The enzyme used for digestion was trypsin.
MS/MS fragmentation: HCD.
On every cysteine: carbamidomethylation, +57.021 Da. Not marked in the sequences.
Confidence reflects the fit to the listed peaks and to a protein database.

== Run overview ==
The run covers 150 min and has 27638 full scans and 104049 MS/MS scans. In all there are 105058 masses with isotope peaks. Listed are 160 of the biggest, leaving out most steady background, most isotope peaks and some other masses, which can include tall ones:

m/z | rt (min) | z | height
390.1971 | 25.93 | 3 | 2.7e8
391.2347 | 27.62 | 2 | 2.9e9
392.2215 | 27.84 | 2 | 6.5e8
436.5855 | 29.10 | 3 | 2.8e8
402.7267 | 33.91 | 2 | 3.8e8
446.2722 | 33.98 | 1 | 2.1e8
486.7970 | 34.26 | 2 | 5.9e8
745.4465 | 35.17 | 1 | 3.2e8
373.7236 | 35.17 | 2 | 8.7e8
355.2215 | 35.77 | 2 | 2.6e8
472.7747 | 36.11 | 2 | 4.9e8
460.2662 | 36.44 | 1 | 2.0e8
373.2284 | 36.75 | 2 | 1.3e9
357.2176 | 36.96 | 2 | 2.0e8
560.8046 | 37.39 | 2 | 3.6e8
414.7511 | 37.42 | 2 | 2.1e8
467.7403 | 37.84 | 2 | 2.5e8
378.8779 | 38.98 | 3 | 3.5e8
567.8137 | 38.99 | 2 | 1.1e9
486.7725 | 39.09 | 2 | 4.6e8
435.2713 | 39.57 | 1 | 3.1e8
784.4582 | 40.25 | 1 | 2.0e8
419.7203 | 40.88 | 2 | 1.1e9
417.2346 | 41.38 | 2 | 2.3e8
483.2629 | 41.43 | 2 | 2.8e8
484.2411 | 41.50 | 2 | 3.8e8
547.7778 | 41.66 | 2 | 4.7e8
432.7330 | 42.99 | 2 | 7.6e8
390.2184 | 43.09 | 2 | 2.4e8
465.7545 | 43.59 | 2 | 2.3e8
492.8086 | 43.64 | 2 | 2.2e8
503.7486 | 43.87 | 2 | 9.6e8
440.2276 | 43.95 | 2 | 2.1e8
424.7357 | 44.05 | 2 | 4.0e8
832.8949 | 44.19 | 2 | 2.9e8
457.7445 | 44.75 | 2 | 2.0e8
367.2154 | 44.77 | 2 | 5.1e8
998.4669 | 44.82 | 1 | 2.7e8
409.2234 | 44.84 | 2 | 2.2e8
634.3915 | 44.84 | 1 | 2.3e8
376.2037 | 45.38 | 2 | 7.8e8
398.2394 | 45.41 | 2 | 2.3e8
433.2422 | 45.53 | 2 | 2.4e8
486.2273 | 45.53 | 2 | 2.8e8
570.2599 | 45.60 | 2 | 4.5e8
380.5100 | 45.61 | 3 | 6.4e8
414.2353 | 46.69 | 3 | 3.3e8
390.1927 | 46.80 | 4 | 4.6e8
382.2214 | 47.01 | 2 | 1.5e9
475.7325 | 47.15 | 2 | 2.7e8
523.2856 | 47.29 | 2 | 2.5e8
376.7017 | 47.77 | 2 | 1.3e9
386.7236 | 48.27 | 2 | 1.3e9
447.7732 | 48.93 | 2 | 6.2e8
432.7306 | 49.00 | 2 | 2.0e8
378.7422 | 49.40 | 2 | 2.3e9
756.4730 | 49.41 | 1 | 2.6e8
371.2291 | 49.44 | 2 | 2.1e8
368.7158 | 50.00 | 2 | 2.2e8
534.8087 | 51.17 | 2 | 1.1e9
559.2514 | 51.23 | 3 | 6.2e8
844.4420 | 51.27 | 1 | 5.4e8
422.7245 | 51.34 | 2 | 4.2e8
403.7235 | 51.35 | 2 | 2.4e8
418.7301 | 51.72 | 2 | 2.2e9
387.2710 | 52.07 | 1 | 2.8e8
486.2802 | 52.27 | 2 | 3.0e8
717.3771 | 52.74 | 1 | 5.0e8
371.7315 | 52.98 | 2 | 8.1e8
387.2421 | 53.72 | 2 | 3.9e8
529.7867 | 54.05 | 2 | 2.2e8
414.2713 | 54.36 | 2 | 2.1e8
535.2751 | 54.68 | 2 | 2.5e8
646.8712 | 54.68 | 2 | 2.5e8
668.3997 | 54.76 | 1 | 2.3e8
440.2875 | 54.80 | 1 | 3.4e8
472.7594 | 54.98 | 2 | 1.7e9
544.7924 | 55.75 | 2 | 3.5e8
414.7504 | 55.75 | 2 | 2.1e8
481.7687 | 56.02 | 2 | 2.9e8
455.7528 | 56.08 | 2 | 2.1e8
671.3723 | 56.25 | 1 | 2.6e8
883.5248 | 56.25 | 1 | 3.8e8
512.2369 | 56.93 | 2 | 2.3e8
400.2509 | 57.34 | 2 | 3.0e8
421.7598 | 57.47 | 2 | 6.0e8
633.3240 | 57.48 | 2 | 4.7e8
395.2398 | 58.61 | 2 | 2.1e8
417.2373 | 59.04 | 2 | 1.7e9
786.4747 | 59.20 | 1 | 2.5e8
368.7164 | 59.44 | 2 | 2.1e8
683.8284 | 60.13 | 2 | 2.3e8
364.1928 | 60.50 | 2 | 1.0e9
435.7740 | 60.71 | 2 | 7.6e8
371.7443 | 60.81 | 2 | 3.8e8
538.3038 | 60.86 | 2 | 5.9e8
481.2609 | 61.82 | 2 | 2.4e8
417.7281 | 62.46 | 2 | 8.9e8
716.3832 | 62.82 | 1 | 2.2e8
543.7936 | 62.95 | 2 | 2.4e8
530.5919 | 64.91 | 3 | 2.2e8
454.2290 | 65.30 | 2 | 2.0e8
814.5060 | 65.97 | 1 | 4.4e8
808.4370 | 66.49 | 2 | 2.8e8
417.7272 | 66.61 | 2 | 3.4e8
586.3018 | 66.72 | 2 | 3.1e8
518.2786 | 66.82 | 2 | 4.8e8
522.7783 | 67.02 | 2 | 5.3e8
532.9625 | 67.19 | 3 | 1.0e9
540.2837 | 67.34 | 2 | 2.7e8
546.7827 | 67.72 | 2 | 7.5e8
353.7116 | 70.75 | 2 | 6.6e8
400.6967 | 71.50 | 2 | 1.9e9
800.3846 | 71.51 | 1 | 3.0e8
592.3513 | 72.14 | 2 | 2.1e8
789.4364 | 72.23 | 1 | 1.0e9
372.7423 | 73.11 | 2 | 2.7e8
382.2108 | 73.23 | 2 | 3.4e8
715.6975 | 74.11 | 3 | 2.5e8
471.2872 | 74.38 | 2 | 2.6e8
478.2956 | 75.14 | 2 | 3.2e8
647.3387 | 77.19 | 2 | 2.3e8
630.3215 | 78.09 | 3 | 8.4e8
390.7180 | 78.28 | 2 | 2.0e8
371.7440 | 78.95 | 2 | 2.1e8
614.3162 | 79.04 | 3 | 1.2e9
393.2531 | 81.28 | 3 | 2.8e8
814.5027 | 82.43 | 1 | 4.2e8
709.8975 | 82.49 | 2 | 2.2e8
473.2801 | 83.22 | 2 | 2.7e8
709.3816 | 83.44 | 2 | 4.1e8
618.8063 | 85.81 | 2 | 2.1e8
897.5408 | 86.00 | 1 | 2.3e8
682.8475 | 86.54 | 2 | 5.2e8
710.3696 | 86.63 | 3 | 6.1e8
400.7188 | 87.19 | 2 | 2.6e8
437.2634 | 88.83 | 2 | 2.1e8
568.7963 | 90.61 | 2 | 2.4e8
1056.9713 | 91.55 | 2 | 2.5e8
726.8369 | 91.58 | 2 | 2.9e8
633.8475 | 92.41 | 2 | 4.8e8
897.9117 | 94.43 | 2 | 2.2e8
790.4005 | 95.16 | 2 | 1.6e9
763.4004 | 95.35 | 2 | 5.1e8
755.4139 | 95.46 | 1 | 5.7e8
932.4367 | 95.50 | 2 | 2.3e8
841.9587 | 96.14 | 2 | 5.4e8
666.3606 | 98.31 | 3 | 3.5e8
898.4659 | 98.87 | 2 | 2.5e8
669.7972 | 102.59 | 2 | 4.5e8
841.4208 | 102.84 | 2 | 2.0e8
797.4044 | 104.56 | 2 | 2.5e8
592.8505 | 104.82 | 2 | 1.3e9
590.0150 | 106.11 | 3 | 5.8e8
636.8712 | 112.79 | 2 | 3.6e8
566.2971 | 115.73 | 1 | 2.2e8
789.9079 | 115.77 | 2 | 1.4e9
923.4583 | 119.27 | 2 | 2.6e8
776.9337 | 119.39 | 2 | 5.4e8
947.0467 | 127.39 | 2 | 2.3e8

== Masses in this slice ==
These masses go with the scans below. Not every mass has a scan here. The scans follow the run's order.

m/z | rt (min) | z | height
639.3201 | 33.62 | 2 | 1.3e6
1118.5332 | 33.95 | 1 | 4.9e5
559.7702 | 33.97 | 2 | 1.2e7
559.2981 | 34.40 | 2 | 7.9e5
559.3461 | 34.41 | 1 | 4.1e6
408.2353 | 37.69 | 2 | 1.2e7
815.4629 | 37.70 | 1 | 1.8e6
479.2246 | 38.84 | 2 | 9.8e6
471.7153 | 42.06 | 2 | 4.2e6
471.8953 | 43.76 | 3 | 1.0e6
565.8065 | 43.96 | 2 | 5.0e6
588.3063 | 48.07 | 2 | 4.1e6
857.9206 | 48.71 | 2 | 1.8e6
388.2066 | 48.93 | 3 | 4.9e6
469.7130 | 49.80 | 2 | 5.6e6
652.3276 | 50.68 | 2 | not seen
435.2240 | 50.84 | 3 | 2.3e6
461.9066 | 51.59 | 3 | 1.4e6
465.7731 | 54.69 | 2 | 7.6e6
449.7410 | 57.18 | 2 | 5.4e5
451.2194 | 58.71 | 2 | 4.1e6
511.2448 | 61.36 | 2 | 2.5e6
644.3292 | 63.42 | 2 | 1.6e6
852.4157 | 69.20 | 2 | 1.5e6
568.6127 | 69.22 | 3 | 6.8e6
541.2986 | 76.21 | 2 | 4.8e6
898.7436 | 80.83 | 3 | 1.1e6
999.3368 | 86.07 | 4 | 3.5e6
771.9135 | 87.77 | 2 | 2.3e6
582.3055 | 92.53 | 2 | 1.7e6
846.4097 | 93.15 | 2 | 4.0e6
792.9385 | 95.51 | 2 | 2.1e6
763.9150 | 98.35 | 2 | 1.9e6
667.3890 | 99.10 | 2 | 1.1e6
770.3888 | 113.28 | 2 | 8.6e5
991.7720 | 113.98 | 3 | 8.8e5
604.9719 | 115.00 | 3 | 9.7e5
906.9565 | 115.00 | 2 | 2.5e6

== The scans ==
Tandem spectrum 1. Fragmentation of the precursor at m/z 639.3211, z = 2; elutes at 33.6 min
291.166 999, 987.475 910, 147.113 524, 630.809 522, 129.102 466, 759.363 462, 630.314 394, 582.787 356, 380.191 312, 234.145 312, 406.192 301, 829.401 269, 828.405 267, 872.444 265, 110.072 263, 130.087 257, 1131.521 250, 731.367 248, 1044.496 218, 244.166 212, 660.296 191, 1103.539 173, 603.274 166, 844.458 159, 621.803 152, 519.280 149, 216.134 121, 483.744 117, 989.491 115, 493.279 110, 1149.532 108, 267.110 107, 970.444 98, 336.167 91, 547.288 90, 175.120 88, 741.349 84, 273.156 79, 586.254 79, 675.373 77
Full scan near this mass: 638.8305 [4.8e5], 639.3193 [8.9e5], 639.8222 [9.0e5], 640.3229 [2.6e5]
Peptide matches: {"RESTEGVLDGSK": 0.99}
Explained peaks: y1-H2O at 129.102 | y1-NH3 at 130.087 | y1 at 147.113 | y2-H2O at 216.134 | y2 at 234.145 | y3-H2O at 273.156 | y3 at 291.166 | b7(2+) at 380.191 | y4 at 406.192 | y5 at 519.280 | b5-NH3 at 586.254 | b5 at 603.274 | p-H2O(2+) at 630.314 | p-NH3(2+) at 630.809 | b6 at 660.296 | y7 at 675.373 | a7 at 731.367 | b7-H2O at 741.349 | b7 at 759.363 | a8 at 844.458 | b8 at 872.444 | b9-NH3 at 970.444 | b9 at 987.475 | b10 at 1044.496 | a11 at 1103.539 | b11 at 1131.521

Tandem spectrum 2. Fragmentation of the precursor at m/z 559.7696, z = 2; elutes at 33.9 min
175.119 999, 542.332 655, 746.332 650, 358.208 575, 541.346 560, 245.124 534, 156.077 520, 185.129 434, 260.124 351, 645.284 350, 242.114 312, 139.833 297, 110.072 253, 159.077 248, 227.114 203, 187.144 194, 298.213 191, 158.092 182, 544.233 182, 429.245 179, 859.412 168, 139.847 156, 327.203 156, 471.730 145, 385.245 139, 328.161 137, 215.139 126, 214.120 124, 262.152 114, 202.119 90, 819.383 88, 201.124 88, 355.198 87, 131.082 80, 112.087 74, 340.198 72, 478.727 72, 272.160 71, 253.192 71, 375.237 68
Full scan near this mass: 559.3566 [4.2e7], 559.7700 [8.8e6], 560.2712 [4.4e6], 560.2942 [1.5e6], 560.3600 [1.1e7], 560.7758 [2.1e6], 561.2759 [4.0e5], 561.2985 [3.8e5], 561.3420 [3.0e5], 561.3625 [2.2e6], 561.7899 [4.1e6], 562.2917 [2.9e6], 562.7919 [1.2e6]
Peptide matches: {"TGTLTTSETAH": 0.99}
Explained peaks: imm H at 110.072 | a2 at 131.082 | y1 at 156.077 | b2 at 159.077 | y2 at 227.114 | b3-H2O at 242.114 | b3 at 260.124 | int GTL at 272.160 | y3 at 328.161 | b4-H2O at 355.198 | y9-H2O(2+) at 471.730 | y5 at 544.233 | y6 at 645.284 | y7 at 746.332 | y8 at 859.412

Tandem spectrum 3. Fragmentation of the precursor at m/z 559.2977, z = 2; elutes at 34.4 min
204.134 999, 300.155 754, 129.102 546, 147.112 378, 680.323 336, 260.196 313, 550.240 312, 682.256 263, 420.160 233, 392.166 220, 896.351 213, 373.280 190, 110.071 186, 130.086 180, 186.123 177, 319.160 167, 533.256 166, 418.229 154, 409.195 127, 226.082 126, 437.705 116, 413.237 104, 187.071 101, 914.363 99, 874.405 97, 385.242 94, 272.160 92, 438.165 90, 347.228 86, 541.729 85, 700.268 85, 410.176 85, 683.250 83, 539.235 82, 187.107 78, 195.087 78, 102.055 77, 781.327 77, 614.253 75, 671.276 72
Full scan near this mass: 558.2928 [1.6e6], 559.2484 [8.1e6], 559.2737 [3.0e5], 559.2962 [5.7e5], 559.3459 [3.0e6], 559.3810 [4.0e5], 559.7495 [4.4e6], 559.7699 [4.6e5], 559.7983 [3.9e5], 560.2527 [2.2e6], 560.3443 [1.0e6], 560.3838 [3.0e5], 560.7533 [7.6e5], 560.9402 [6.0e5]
Peptide matches: {"NKDVKDAAEK": 0.25, "IGTIDADKER": 0.10, "something unlisted": 0.65}
Another sequence also explains some of the peaks.
Explained peaks, taking the likeliest candidate: imm E at 102.055 | y1-H2O at 129.102 | y1-NH3 at 130.086 | y1 at 147.112 | y4 at 418.229 | y5 at 533.256

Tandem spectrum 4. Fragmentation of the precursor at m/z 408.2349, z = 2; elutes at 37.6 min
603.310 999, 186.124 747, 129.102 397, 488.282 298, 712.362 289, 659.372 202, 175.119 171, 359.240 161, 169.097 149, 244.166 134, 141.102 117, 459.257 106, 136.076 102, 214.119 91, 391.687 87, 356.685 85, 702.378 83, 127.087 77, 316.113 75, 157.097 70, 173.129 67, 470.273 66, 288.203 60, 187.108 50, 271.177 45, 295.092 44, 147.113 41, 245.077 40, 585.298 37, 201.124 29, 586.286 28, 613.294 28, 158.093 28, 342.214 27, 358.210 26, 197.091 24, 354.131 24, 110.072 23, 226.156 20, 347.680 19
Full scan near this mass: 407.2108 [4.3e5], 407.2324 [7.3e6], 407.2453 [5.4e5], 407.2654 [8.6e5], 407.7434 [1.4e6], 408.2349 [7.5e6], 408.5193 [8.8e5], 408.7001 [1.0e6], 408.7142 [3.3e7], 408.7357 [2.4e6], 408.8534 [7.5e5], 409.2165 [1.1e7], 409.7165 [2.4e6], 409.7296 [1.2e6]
Peptide matches: {"GVSITNPK": 0.99}
Explained peaks: a2 at 129.102 | y1 at 147.113 | b2 at 157.097 | y2-H2O at 226.156 | y2 at 244.166 | y3 at 358.210 | y4 at 459.257 | y6 at 659.372

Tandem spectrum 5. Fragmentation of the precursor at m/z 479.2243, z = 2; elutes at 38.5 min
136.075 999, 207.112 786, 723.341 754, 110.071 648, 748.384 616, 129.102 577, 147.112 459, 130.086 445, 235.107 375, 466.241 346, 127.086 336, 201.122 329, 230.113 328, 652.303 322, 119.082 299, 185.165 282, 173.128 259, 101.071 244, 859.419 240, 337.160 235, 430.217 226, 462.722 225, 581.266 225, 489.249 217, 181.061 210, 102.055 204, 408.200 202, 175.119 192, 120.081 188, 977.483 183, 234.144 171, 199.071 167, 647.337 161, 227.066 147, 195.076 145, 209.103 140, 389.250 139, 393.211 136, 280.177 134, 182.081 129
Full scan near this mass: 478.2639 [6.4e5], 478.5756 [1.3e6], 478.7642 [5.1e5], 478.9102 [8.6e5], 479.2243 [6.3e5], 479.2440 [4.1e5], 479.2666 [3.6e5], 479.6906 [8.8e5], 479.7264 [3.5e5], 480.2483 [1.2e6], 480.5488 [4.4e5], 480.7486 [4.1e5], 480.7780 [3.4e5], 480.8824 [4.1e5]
Peptide matches: {"AYAADGYAR": 0.99}
Explained peaks: imm Y at 136.075 | y1 at 175.119 | a2 at 207.112 | b2 at 235.107 | y4 at 466.241 | y5 at 581.266 | y6 at 652.303 | y7 at 723.341

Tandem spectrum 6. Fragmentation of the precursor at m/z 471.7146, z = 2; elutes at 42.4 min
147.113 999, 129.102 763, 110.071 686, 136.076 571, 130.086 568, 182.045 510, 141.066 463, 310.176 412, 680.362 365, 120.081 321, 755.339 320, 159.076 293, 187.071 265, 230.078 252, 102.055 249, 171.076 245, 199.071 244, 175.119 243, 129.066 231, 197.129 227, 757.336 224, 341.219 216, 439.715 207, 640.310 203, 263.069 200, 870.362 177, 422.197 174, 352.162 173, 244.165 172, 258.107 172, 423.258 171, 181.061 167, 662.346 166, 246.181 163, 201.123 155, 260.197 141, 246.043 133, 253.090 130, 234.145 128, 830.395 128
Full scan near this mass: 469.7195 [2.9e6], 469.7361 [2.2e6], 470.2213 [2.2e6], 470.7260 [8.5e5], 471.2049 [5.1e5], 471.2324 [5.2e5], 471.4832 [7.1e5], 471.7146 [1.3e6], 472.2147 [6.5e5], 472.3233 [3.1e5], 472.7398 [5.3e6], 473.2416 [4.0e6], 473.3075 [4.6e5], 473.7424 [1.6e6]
Peptide matches: {"DM[Oxidation]EQLYK": 0.80, "something unlisted": 0.20}
Explained peaks: imm E at 102.055 | y1-H2O at 129.102 | y1-NH3 at 130.086 | imm Y at 136.076 | y1 at 147.113 | b2-CH4SO at 199.071 | b2 at 263.069 | y2 at 310.176 | y3 at 423.258 | p-CH4SO(2+) at 439.715 | y5-H2O at 662.346 | y5 at 680.362

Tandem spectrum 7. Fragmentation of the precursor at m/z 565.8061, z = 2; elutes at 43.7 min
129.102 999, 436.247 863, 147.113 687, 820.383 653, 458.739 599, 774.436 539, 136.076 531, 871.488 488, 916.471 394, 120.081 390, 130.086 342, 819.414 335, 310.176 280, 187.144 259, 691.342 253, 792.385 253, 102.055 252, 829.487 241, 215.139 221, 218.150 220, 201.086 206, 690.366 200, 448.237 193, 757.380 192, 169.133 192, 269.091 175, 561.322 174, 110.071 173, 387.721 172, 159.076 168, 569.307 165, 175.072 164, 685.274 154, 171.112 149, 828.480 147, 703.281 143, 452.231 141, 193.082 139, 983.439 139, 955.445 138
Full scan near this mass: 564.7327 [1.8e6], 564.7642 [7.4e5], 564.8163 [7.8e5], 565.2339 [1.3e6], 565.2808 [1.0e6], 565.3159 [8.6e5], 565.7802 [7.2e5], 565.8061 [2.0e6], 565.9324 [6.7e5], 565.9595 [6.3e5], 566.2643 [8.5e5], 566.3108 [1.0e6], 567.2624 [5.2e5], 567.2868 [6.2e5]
Peptide matches: {"SATPPSSITAAK": 0.85, "something unlisted": 0.15}
Explained peaks: y1-H2O at 129.102 | y1-NH3 at 130.086 | y1 at 147.113 | b2 at 159.076 | y2 at 218.150 | y8(2+) at 387.721 | y9(2+) at 436.247 | y8 at 774.436 | y9 at 871.488

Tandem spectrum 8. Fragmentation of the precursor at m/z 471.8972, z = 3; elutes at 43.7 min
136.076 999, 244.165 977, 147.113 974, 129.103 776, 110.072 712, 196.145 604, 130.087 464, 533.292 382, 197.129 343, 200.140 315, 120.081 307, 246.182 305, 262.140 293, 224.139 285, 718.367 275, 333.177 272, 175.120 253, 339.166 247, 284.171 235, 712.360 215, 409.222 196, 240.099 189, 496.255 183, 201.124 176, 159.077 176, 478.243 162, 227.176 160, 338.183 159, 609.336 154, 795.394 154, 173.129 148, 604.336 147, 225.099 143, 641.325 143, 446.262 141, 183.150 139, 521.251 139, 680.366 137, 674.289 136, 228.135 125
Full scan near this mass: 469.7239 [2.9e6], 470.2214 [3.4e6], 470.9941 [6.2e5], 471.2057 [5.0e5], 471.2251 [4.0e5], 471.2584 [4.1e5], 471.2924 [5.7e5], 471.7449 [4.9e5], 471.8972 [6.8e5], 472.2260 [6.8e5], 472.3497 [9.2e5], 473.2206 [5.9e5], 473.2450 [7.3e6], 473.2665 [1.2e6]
Peptide matches: {"QQQPGYADLEHK": 0.80, "something unlisted": 0.20}
Explained peaks: imm H at 110.072 | y1-H2O at 129.103 | y1-NH3 at 130.087 | imm Y at 136.076 | y1 at 147.113 | b2-NH3 at 240.099 | y2 at 284.171 | b5-H2O at 521.251 | y5 at 641.325 | y6 at 712.360

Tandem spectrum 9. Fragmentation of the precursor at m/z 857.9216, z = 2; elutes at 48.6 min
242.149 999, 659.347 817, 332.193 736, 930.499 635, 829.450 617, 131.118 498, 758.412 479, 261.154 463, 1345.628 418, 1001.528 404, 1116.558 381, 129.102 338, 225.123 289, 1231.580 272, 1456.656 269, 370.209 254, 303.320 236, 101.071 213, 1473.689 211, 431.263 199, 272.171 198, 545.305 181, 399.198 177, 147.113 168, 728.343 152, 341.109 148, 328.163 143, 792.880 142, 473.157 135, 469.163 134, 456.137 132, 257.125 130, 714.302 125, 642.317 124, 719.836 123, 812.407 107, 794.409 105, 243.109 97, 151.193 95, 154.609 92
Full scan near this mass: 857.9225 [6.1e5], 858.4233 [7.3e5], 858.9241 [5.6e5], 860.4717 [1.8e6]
Peptide matches: {"LQQNDDATAVNNVANK": 0.99}
Explained peaks: imm Q at 101.071 | y1-H2O at 129.102 | y1 at 147.113 | b2-NH3 at 225.123 | b2 at 242.149 | int QN at 243.109 | int QQ at 257.125 | y2 at 261.154 | int VNN at 328.163 | y3 at 332.193 | b3 at 370.209 | int AVNN at 399.198 | y4 at 431.263 | int QNDD at 473.157 | y5 at 545.305 | y6-NH3 at 642.317 | y6 at 659.347 | b6 at 714.302 | y14-H2O(2+) at 728.343 | y7 at 758.412 | y8 at 829.450 | y9 at 930.499 | y10 at 1001.528 | y11 at 1116.558 | y12 at 1231.580 | y13 at 1345.628 | y14-NH3 at 1456.656 | y14 at 1473.689

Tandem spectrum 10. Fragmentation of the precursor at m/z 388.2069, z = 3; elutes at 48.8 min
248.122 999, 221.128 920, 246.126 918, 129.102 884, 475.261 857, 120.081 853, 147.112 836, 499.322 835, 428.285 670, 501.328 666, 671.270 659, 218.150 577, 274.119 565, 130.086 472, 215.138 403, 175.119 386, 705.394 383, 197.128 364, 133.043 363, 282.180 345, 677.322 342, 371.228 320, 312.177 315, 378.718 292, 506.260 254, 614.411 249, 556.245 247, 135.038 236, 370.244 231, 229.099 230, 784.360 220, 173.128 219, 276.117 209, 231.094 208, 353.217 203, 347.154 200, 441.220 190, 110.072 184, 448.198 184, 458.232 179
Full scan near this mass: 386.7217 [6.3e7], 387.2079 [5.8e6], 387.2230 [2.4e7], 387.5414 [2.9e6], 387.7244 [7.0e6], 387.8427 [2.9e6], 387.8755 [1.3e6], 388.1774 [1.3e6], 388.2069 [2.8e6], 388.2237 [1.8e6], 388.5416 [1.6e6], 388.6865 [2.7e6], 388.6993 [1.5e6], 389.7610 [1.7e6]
Peptide matches: {"VDKDPNFSIK": 0.60, "something unlisted": 0.40}
Explained peaks: imm F at 120.081 | y1-H2O at 129.102 | y1-NH3 at 130.086 | y1 at 147.112 | b4 at 458.232 | y6 at 705.394

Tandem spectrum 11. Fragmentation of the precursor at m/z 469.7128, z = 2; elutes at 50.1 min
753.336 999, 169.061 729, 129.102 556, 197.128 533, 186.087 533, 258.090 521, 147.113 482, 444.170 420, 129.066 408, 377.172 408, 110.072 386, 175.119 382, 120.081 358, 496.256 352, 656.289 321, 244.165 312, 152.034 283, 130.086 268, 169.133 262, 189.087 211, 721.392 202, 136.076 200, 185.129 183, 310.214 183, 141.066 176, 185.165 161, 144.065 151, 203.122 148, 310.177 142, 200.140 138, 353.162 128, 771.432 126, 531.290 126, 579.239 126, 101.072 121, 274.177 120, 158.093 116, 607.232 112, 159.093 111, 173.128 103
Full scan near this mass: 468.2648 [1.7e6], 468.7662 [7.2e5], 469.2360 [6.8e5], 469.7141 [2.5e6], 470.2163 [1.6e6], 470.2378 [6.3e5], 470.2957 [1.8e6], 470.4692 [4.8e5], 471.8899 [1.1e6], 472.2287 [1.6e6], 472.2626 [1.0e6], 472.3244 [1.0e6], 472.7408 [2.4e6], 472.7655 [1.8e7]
Peptide matches: {"GQPCWYK": 0.99}
Explained peaks: imm Q at 101.072 | y1-H2O at 129.102 | y1-NH3 at 130.086 | imm Y at 136.076 | y1 at 147.113 | a2 at 158.093 | imm W at 159.093 | b2-NH3 at 169.061 | b2 at 186.087 | int PC at 258.090 | y2 at 310.177 | y5(2+) at 377.172 | int PCW at 444.170 | y3 at 496.256 | int PCWY at 607.232 | y4 at 656.289 | y5 at 753.336

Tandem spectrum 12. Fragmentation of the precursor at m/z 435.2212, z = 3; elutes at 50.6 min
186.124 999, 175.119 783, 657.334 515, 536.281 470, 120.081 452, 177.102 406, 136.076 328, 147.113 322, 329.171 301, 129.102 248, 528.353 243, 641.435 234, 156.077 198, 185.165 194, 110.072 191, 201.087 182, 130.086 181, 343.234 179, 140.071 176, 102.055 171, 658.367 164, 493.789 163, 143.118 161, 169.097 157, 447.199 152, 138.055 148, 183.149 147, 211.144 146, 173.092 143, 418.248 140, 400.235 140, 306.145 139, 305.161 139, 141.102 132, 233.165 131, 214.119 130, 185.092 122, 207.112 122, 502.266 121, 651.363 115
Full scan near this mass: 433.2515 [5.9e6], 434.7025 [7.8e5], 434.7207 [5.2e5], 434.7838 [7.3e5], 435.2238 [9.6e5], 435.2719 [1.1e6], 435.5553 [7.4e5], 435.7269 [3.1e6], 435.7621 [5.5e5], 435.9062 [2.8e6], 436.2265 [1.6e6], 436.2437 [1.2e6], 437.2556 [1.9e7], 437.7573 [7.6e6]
Peptide matches: no reliable match

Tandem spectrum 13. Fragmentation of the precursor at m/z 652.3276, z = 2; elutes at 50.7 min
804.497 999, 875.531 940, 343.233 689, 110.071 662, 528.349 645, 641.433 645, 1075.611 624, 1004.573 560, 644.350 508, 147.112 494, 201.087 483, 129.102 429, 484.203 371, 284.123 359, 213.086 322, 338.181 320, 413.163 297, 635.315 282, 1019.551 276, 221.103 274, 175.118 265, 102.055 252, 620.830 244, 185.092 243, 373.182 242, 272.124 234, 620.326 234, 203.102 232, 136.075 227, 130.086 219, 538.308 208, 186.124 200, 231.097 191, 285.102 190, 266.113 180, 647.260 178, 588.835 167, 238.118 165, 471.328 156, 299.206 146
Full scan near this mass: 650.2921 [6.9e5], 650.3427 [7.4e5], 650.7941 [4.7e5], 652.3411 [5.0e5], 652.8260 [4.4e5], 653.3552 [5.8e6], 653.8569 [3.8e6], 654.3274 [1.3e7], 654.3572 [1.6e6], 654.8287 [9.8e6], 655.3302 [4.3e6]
Peptide matches: {"HM[Oxidation]AIFENQGLK": 0.45, "something unlisted": 0.55}
Explained peaks: imm E at 102.055 | imm H at 110.071 | y1-H2O at 129.102 | y1-NH3 at 130.086 | y1 at 147.112 | b2-CH4SO at 221.103 | b2 at 285.102 | y3-H2O at 299.206 | p-CH4SO(2+) at 620.326 | p-CH4SO(2+) M+1 at 620.830 | y9 at 1019.551

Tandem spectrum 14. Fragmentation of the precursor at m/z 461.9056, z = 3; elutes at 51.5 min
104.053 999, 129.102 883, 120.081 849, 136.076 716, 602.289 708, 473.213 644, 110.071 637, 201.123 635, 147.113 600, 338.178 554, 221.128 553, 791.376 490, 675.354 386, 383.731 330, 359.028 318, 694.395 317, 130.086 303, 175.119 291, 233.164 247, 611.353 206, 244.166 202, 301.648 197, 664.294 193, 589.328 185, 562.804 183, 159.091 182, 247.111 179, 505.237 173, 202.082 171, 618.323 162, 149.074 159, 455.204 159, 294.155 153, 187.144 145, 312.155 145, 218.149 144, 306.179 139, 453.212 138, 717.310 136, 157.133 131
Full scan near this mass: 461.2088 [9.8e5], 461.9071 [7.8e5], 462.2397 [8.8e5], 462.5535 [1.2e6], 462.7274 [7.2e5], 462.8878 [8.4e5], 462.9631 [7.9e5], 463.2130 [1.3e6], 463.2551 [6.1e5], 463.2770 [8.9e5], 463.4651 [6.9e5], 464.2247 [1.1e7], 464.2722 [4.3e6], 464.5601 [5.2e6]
Peptide matches: {"MQAIDHVVNSAAK": 0.75, "something unlisted": 0.25}
Explained peaks: imm M at 104.053 | imm H at 110.071 | y1-H2O at 129.102 | y1-NH3 at 130.086 | y1 at 147.113 | y2-NH3 at 201.123 | y2 at 218.149 | y11(2+) at 562.804 | y6 at 589.328 | y12-NH3(2+) at 618.323

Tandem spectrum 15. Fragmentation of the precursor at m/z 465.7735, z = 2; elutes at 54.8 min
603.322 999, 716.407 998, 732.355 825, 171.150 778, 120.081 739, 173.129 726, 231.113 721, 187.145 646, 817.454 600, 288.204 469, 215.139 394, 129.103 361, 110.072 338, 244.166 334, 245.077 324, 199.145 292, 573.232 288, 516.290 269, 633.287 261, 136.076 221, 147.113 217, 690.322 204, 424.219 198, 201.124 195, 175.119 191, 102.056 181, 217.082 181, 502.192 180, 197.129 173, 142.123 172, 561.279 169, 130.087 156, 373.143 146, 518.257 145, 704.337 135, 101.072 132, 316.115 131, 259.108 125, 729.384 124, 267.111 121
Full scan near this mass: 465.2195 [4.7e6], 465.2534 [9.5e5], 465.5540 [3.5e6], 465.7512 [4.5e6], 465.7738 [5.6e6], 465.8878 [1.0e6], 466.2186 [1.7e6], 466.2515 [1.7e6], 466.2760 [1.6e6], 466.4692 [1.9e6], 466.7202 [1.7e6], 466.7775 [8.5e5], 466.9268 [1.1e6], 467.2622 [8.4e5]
Peptide matches: {"ITISNAVGR": 0.99}
Explained peaks: y1 at 175.119 | a2 at 187.145 | b2-H2O at 197.129 | b2 at 215.139 | y5 at 516.290 | y6 at 603.322 | y7 at 716.407 | y8 at 817.454

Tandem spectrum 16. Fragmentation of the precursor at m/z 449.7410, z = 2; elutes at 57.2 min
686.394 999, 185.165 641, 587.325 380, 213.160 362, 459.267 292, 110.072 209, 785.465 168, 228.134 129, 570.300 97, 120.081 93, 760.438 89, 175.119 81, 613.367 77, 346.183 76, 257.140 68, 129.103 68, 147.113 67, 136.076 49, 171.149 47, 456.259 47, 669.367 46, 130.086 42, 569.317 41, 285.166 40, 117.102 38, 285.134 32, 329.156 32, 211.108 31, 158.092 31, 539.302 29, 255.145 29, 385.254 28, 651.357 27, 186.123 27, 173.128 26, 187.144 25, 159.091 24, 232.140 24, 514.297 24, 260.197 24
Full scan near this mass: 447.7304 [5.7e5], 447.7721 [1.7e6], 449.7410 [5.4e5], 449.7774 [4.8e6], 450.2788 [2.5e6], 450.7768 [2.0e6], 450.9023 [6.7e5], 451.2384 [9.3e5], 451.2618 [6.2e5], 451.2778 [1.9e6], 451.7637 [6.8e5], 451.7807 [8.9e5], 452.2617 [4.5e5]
Peptide matches: {"KAENPSPR": 0.90}
Explained peaks: y1-NH3 at 158.092 | y1 at 175.119 | y2-NH3 at 255.145 | y4 at 456.259 | y5 at 570.300

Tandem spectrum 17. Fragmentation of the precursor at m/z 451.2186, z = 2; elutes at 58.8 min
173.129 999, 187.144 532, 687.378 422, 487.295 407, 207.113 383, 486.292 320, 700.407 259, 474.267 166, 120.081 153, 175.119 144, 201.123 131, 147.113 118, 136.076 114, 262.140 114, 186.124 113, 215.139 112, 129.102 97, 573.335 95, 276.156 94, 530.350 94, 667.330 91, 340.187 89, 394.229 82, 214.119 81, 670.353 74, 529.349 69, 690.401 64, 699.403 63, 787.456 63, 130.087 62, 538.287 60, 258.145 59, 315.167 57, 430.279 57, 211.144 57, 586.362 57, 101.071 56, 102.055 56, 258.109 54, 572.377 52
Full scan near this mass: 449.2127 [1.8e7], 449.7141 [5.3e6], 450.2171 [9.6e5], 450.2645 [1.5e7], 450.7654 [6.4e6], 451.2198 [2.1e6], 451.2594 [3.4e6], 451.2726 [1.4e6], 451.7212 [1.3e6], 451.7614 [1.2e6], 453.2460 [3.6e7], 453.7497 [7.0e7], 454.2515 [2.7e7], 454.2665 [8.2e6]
Peptide matches: {"SFEYIDK": 0.95}
Explained peaks: imm E at 102.055 | imm F at 120.081 | y1-H2O at 129.102 | y1-NH3 at 130.087 | imm Y at 136.076 | y1 at 147.113 | a2 at 207.113 | y2 at 262.140 | y4 at 538.287 | y5 at 667.330

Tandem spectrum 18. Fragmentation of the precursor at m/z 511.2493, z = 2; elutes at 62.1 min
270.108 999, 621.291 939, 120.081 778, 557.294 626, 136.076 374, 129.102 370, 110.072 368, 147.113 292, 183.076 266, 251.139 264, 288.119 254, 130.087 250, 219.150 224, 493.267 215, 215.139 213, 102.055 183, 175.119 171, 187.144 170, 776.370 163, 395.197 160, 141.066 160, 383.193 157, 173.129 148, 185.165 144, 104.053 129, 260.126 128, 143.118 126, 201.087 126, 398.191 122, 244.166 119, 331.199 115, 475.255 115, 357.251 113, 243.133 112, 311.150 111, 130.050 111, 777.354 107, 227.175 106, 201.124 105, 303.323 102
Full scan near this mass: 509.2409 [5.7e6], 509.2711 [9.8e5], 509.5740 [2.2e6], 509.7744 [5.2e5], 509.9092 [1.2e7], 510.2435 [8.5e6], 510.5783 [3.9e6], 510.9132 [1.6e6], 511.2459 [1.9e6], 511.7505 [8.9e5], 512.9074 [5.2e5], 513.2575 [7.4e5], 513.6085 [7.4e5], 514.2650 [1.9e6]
Peptide matches: {"[Acetyl]-SASIPETM[Oxidation]K": 0.99}
Explained peaks: a1 at 102.055 | imm M at 104.053 | y1-H2O at 129.102 | b1 at 130.050 | y1-NH3 at 130.087 | y1 at 147.113 | int SI-CO at 173.129 | b2-H2O at 183.076 | b2 at 201.087 | int SI at 201.124 | a3 at 260.126 | b3-H2O at 270.108 | b3 at 288.119 | y5(2+) at 311.150 | y3-CH4SO at 331.199 | b4-H2O at 383.193 | y3 at 395.197 | y5-CH4SO at 557.294 | y5 at 621.291

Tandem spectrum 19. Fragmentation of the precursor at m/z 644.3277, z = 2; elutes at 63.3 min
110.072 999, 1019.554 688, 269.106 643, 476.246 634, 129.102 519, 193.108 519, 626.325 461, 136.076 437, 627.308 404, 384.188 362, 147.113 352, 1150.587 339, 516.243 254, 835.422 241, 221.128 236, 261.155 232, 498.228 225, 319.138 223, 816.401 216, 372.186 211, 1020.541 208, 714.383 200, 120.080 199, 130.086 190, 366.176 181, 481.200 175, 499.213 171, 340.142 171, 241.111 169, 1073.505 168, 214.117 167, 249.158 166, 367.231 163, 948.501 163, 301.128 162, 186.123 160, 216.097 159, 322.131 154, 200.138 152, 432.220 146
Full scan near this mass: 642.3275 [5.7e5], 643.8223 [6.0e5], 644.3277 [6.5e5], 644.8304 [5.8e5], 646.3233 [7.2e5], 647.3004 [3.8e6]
Peptide matches: {"HMAIFENQGLK": 0.99}
Explained peaks: imm H at 110.072 | imm F at 120.080 | y1-H2O at 129.102 | y1-NH3 at 130.086 | y1 at 147.113 | a2 at 241.111 | b2 at 269.106 | b3-H2O at 322.131 | b3 at 340.142 | y7 at 835.422 | y8 at 948.501 | y9 at 1019.554 | y10 at 1150.587

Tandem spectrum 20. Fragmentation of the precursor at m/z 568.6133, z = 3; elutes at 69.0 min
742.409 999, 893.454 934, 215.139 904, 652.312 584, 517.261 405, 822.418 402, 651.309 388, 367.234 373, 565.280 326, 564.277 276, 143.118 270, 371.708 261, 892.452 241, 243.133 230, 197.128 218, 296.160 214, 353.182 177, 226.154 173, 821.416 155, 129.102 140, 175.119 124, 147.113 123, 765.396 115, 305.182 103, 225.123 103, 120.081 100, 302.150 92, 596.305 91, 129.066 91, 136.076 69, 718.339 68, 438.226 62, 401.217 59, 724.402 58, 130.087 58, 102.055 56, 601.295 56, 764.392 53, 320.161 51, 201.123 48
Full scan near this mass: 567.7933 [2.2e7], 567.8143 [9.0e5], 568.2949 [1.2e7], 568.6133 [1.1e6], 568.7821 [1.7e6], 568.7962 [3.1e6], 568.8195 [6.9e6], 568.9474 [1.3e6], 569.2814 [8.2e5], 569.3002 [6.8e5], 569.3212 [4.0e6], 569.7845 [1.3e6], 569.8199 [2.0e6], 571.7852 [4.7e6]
Peptide matches: {"LEYPHTDVSSSLEAR": 0.60, "something unlisted": 0.40}
Explained peaks: imm E at 102.055 | imm Y at 136.076 | y1 at 175.119 | a2 at 215.139 | b2-H2O at 225.123 | b2 at 243.133 | y11(2+) at 601.295

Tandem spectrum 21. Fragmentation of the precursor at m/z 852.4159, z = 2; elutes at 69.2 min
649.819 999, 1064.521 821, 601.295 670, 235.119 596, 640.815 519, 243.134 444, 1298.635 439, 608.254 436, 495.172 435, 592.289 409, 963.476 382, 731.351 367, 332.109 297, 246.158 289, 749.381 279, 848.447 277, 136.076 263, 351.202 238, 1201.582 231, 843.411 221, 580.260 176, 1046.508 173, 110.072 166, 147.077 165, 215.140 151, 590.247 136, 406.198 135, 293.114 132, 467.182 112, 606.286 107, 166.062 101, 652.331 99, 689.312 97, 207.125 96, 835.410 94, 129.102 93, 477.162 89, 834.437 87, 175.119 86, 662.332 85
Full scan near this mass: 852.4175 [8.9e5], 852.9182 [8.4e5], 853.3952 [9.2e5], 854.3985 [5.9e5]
Peptide matches: {"LEYPHTDVSSSLEAR": 0.99}
Explained peaks: imm H at 110.072 | imm Y at 136.076 | y1 at 175.119 | int PH-CO at 207.125 | a2 at 215.140 | int PH at 235.119 | b2 at 243.134 | y2 at 246.158 | int EY at 293.114 | b3 at 406.198 | y11-H2O(2+) at 592.289 | y11(2+) at 601.295 | y12-H2O(2+) at 640.815 | y12(2+) at 649.819 | y13(2+) at 731.351 | y7 at 749.381 | p-H2O(2+) at 843.411 | y8 at 848.447 | y9 at 963.476 | y10-H2O at 1046.508 | y10 at 1064.521 | y11 at 1201.582 | y12 at 1298.635

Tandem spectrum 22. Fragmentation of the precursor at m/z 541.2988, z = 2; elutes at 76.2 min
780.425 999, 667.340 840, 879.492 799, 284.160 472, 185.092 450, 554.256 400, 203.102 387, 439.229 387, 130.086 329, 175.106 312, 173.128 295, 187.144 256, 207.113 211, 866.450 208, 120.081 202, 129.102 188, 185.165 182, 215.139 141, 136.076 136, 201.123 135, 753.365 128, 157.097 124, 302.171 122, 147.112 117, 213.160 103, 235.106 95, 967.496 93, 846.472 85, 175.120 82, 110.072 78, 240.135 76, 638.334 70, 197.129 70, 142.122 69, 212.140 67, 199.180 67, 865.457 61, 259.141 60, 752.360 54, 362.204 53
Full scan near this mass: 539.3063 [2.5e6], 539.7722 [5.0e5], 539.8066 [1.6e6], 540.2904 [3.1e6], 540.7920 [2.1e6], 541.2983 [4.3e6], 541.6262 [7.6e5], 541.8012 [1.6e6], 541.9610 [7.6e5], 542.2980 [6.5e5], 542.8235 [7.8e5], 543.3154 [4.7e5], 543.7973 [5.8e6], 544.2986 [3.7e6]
Peptide matches: {"TTVLLDYTR": 0.99}
Explained peaks: imm Y at 136.076 | int TV-CO at 173.128 | a2 at 175.106 | y1 at 175.120 | b2-H2O at 185.092 | int VL-CO at 185.165 | int TV at 201.123 | b2 at 203.102 | int VL at 213.160 | y2-NH3 at 259.141 | b3-H2O at 284.160 | b3 at 302.171 | y3 at 439.229 | y4 at 554.256 | y5 at 667.340 | y6 at 780.425 | y7 at 879.492

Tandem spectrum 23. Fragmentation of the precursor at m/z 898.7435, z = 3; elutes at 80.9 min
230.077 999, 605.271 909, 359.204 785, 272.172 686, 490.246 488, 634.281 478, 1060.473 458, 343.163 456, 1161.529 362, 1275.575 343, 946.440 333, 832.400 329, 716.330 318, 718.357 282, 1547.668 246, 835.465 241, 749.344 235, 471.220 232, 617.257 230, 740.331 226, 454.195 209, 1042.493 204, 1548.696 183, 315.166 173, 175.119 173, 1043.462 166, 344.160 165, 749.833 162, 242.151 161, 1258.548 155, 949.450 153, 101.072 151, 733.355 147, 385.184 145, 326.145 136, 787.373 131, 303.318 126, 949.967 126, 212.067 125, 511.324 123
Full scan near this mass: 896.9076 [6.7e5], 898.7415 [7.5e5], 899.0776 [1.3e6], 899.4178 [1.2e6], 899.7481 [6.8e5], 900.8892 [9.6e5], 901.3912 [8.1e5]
Peptide matches: {"DNLQYVAGSQAGSQNTNNNIDMSPR": 0.99}
Explained peaks: imm Q at 101.072 | y1 at 175.119 | b2-H2O at 212.067 | b2 at 230.077 | int LQ at 242.151 | y2 at 272.172 | a3 at 315.166 | b3 at 343.163 | y3 at 359.204 | b4-NH3 at 454.195 | b4 at 471.220 | y4 at 490.246 | y5 at 605.271 | b5-NH3 at 617.257 | b5 at 634.281 | b6-NH3 at 716.330 | y6 at 718.357 | b6 at 733.355 | y7 at 832.400 | y8 at 946.440 | y9-NH3 at 1043.462 | y9 at 1060.473 | y10 at 1161.529 | y11-NH3 at 1258.548 | y11 at 1275.575 | y14 at 1547.668

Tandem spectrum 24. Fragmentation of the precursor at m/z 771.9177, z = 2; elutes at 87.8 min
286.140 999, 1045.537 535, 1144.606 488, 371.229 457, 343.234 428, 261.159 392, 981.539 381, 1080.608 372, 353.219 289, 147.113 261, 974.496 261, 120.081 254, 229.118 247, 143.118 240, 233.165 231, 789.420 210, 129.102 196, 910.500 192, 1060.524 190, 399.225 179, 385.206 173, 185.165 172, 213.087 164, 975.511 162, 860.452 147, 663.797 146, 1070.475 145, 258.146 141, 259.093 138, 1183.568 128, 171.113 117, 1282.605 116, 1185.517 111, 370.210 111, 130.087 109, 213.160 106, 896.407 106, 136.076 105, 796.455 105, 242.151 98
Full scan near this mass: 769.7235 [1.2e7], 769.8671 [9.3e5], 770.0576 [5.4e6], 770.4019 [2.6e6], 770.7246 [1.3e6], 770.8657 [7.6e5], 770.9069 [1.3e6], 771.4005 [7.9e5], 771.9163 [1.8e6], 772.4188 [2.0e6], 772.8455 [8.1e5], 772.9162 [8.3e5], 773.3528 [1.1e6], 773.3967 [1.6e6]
Peptide matches: {"LDGIVANAGM[Oxidation]LEPVK": 0.99}
Explained peaks: y1-H2O at 129.102 | y1-NH3 at 130.087 | int GI-CO at 143.118 | y1 at 147.113 | int GI at 171.113 | int IV-CO at 185.165 | int IV at 213.160 | b2 at 229.118 | a3 at 258.146 | b3 at 286.140 | y3 at 343.234 | a4 at 371.229 | int DGIV at 385.206 | b4 at 399.225 | y7 at 789.420 | y8-CH4SO at 796.455 | y8 at 860.452 | y9-CH4SO at 910.500 | y9 at 974.496 | y10-CH4SO at 981.539 | y10 at 1045.537 | y11-CH4SO at 1080.608 | y11 at 1144.606 | b12-NH3 at 1183.568

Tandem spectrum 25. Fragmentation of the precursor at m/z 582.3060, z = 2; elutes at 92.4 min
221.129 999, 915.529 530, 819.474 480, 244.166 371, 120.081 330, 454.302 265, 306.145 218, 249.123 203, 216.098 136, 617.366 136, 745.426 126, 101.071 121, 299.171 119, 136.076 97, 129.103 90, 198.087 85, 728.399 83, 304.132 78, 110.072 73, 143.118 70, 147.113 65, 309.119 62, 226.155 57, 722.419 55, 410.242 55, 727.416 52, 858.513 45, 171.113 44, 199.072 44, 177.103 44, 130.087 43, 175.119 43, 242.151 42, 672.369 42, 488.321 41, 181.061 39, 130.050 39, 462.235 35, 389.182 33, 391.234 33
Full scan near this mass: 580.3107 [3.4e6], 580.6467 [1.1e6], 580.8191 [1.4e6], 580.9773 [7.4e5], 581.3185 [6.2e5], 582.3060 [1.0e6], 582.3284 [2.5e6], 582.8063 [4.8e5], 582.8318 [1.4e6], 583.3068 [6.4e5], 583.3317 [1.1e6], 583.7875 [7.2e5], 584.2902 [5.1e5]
Peptide matches: {"[Acetyl]-SSQPSFVTIR": 0.99}
Explained peaks: imm Q at 101.071 | imm F at 120.081 | b1 at 130.050 | y1 at 175.119 | b2-H2O at 199.072 | y7(2+) at 410.242 | y4 at 488.321 | y6 at 722.419 | y7 at 819.474

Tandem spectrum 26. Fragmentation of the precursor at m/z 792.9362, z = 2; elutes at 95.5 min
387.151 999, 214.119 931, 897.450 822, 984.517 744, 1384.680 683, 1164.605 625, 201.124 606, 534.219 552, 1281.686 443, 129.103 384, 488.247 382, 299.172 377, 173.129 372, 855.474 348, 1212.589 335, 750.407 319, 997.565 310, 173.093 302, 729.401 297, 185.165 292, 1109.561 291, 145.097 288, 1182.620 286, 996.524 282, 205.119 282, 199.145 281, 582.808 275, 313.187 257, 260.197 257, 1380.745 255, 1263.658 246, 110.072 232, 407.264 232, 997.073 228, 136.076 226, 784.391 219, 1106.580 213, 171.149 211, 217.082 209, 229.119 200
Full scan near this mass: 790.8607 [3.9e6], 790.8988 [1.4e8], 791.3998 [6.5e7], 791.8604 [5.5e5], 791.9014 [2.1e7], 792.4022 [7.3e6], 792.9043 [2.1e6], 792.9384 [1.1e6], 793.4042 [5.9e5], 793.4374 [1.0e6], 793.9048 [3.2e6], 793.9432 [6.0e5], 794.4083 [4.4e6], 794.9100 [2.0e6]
Peptide matches: {"TVIFTHGVEPTVVVS": 0.90}
Explained peaks: imm H at 110.072 | a2 at 173.129 | b2 at 201.124 | y2 at 205.119 | b11-H2O(2+) at 582.808 | b8 at 855.474 | b9 at 984.517 | y11-H2O at 1106.580 | b11-H2O at 1164.605 | b11 at 1182.620 | b12 at 1281.686 | b13 at 1380.745

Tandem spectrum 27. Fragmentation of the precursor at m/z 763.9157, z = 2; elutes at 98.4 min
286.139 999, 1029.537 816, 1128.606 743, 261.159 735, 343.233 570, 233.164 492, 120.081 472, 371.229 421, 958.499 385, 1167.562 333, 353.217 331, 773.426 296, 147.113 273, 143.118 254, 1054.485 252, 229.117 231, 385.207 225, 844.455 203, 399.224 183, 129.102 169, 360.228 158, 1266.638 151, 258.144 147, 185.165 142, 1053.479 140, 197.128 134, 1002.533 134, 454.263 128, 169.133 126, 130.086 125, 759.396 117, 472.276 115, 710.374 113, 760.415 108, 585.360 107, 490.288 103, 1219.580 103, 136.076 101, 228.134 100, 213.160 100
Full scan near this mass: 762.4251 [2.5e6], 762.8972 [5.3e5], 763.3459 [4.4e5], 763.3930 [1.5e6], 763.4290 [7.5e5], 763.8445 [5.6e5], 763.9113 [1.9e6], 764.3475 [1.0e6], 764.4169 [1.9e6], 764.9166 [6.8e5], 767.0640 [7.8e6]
Relative to scan 24, this peptide measures about 16.00 Da lighter. Shared peaks include that scan's b2, b3, b4, y1 and y3. Moved by the same mass: that scan's y7 to 773.426, y8 to 844.455, y9 to 958.499, y10 to 1029.537, y11 to 1128.606.
Peptide matches: {"LDGIVANAGMLEPVK": 0.99}
Explained peaks: y1-H2O at 129.102 | y1-NH3 at 130.086 | y1 at 147.113 | int PV-CO at 169.133 | int IV-CO at 185.165 | int PV at 197.128 | int IV at 213.160 | b2 at 229.117 | a3 at 258.144 | b3 at 286.139 | y3 at 343.233 | a4 at 371.229 | int DGIV at 385.207 | b4 at 399.224 | y4-H2O at 454.263 | y4 at 472.276 | y5 at 585.360 | y7 at 773.426 | y8 at 844.455 | y9 at 958.499 | y10 at 1029.537 | y11 at 1128.606 | b12-NH3 at 1167.562

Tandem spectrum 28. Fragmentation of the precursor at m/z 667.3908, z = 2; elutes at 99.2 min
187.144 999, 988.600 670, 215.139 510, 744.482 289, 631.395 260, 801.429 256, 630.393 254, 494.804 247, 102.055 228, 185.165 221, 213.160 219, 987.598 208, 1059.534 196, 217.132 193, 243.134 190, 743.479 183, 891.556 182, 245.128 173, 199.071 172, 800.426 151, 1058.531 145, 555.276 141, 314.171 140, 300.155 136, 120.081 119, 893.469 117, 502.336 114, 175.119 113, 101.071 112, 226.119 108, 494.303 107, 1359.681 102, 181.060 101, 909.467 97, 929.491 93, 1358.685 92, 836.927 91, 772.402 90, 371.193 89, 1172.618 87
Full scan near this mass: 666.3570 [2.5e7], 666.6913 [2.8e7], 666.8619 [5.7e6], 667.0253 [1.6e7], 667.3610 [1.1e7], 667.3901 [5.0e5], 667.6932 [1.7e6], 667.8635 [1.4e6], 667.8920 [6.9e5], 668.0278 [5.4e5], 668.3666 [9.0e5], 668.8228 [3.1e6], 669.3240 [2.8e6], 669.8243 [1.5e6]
Peptide matches: {"VIVILTDVYGNK": 0.60, "something unlisted": 0.40}
Explained peaks: a2 at 185.165 | b2 at 213.160 | y8 at 909.467

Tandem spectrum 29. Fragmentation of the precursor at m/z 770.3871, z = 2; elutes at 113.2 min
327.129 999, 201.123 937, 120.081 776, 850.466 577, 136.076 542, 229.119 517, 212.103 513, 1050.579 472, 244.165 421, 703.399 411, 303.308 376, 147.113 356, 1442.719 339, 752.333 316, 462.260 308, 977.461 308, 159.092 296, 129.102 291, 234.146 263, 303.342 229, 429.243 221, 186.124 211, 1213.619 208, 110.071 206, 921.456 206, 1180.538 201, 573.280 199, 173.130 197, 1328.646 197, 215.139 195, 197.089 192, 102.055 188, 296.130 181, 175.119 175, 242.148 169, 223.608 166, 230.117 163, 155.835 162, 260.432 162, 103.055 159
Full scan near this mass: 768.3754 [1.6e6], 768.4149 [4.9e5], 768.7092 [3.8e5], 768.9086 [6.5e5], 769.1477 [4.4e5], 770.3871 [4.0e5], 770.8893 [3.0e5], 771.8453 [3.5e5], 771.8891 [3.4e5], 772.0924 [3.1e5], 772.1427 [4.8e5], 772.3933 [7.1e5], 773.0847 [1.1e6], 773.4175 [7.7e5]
Peptide matches: {"PNDYSIFLQDLSK": 0.99}
Explained peaks: imm F at 120.081 | y1-H2O at 129.102 | imm Y at 136.076 | y1 at 147.113 | int SI-CO at 173.130 | int SI at 201.123 | b2 at 212.103 | int DL at 229.119 | y2 at 234.146 | int LQ at 242.148 | b3 at 327.129 | y4 at 462.260 | y5-NH3 at 573.280 | y6 at 703.399 | y7 at 850.466 | y9 at 1050.579 | y12 at 1442.719

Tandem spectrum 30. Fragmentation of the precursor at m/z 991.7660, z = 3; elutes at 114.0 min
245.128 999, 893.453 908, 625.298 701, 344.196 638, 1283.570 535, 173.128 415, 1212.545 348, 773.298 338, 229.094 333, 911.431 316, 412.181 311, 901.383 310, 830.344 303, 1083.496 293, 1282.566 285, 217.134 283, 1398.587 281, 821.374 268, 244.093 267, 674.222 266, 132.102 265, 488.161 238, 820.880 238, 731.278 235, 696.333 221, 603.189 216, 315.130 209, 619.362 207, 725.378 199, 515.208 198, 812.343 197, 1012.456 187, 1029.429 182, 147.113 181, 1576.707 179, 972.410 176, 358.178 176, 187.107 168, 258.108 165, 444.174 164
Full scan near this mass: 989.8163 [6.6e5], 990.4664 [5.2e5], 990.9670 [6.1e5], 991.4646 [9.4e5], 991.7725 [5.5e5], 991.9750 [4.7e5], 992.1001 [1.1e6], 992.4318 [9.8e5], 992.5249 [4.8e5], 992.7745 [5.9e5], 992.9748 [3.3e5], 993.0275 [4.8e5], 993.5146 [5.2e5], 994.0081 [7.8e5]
Peptide matches: {"AEQDASEVAADEEPQGETLVADQEDDVI": 0.90}
Explained peaks: y1 at 132.102 | b4 at 444.174 | b5 at 515.208 | b7 at 731.278 | b8-H2O at 812.343 | b8 at 830.344 | b9 at 901.383 | b10 at 972.410

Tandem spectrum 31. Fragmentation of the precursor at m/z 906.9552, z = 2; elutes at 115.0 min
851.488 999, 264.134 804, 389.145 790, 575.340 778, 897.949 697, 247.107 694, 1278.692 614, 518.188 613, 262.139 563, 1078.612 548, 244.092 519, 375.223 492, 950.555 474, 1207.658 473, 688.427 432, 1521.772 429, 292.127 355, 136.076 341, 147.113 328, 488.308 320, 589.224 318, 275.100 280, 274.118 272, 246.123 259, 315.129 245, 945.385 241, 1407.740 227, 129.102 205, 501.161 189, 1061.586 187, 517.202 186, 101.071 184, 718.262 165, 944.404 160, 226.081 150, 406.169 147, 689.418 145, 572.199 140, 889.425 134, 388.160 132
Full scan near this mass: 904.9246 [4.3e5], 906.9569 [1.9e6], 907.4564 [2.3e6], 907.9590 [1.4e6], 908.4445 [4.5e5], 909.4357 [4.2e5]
Peptide matches: {"QYNEAEQVYLSLLDK": 0.99}
Explained peaks: a1 at 101.071 | y1-H2O at 129.102 | imm Y at 136.076 | y1 at 147.113 | int NE-H2O at 226.081 | int NE at 244.092 | y2 at 262.139 | a2 at 264.134 | b2-H2O at 274.118 | b2-NH3 at 275.100 | b2 at 292.127 | int NEA at 315.129 | y3 at 375.223 | b3-H2O at 388.160 | b3-NH3 at 389.145 | b3 at 406.169 | y4 at 488.308 | b4-H2O at 517.202 | b4-NH3 at 518.188 | y5 at 575.340 | b5-NH3 at 589.224 | y6 at 688.427 | b6-NH3 at 718.262 | y7 at 851.488 | p-H2O(2+) at 897.949 | b8-H2O at 944.404 | y8 at 950.555 | y9-NH3 at 1061.586 | y9 at 1078.612 | y10 at 1207.658 | y11 at 1278.692 | y12 at 1407.740 | y13 at 1521.772

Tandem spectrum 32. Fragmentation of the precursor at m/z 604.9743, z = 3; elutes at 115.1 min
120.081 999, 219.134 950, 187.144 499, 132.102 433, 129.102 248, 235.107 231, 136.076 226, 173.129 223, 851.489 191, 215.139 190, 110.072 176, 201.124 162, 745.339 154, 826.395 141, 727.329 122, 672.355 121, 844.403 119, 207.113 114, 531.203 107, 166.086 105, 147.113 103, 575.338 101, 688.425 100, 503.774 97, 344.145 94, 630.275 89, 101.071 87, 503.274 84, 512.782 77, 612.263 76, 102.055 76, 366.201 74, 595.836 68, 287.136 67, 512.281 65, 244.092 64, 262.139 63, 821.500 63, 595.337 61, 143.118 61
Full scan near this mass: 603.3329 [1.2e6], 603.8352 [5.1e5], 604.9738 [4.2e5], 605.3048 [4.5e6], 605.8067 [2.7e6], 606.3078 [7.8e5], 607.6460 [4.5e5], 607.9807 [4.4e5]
The same neutral mass as scan 31, at another charge and at about the same time. Shared peaks include that scan's y1, y2, y5, y6 and y7.
Peptide matches: {"QYNEAEQVYLSLLDK": 0.90}
Explained peaks: a1 at 101.071 | imm E at 102.055 | y1-H2O at 129.102 | imm Y at 136.076 | y1 at 147.113 | y2 at 262.139 | y5 at 575.338 | y6 at 688.425 | y7 at 851.489

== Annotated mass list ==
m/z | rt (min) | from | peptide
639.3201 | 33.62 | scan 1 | RESTEGVLDGSK
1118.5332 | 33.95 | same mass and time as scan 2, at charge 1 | TGTLTTSETAH
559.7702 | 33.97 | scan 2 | TGTLTTSETAH
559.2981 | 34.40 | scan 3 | NKDVKDAAEK (only a guess)
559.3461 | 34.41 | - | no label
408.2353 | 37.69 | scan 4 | GVSITNPK
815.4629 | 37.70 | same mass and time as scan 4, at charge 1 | GVSITNPK
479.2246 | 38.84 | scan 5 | AYAADGYAR
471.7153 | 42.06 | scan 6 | DM[Oxidation]EQLYK (uncertain)
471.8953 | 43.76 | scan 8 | QQQPGYADLEHK (uncertain)
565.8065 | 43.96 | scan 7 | SATPPSSITAAK
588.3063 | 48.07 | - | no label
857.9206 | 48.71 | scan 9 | LQQNDDATAVNNVANK
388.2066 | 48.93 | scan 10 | VDKDPNFSIK (uncertain)
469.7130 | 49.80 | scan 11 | GQPCWYK
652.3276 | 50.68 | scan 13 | HM[Oxidation]AIFENQGLK (only a guess)
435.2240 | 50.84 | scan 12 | no label
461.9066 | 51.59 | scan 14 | MQAIDHVVNSAAK (uncertain)
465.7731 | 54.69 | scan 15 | ITISNAVGR
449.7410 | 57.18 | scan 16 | KAENPSPR
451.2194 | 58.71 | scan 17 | SFEYIDK
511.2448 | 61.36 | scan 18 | [Acetyl]-SASIPETM[Oxidation]K
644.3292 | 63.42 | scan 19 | HMAIFENQGLK
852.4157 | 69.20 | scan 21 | LEYPHTDVSSSLEAR
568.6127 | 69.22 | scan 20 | LEYPHTDVSSSLEAR (uncertain)
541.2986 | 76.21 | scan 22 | TTVLLDYTR
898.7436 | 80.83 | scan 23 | DNLQYVAGSQAGSQNTNNNIDMSPR
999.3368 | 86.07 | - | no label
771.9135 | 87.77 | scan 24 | LDGIVANAGM[Oxidation]LEPVK
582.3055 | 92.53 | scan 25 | [Acetyl]-SSQPSFVTIR
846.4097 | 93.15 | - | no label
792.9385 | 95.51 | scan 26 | TVIFTHGVEPTVVVS
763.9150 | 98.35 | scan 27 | LDGIVANAGMLEPVK
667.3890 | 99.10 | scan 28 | VIVILTDVYGNK (uncertain)
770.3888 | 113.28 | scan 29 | PNDYSIFLQDLSK
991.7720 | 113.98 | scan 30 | AEQDASEVAADEEPQGETLVADQEDDVI
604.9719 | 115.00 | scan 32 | QYNEAEQVYLSLLDK
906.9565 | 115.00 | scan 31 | QYNEAEQVYLSLLDK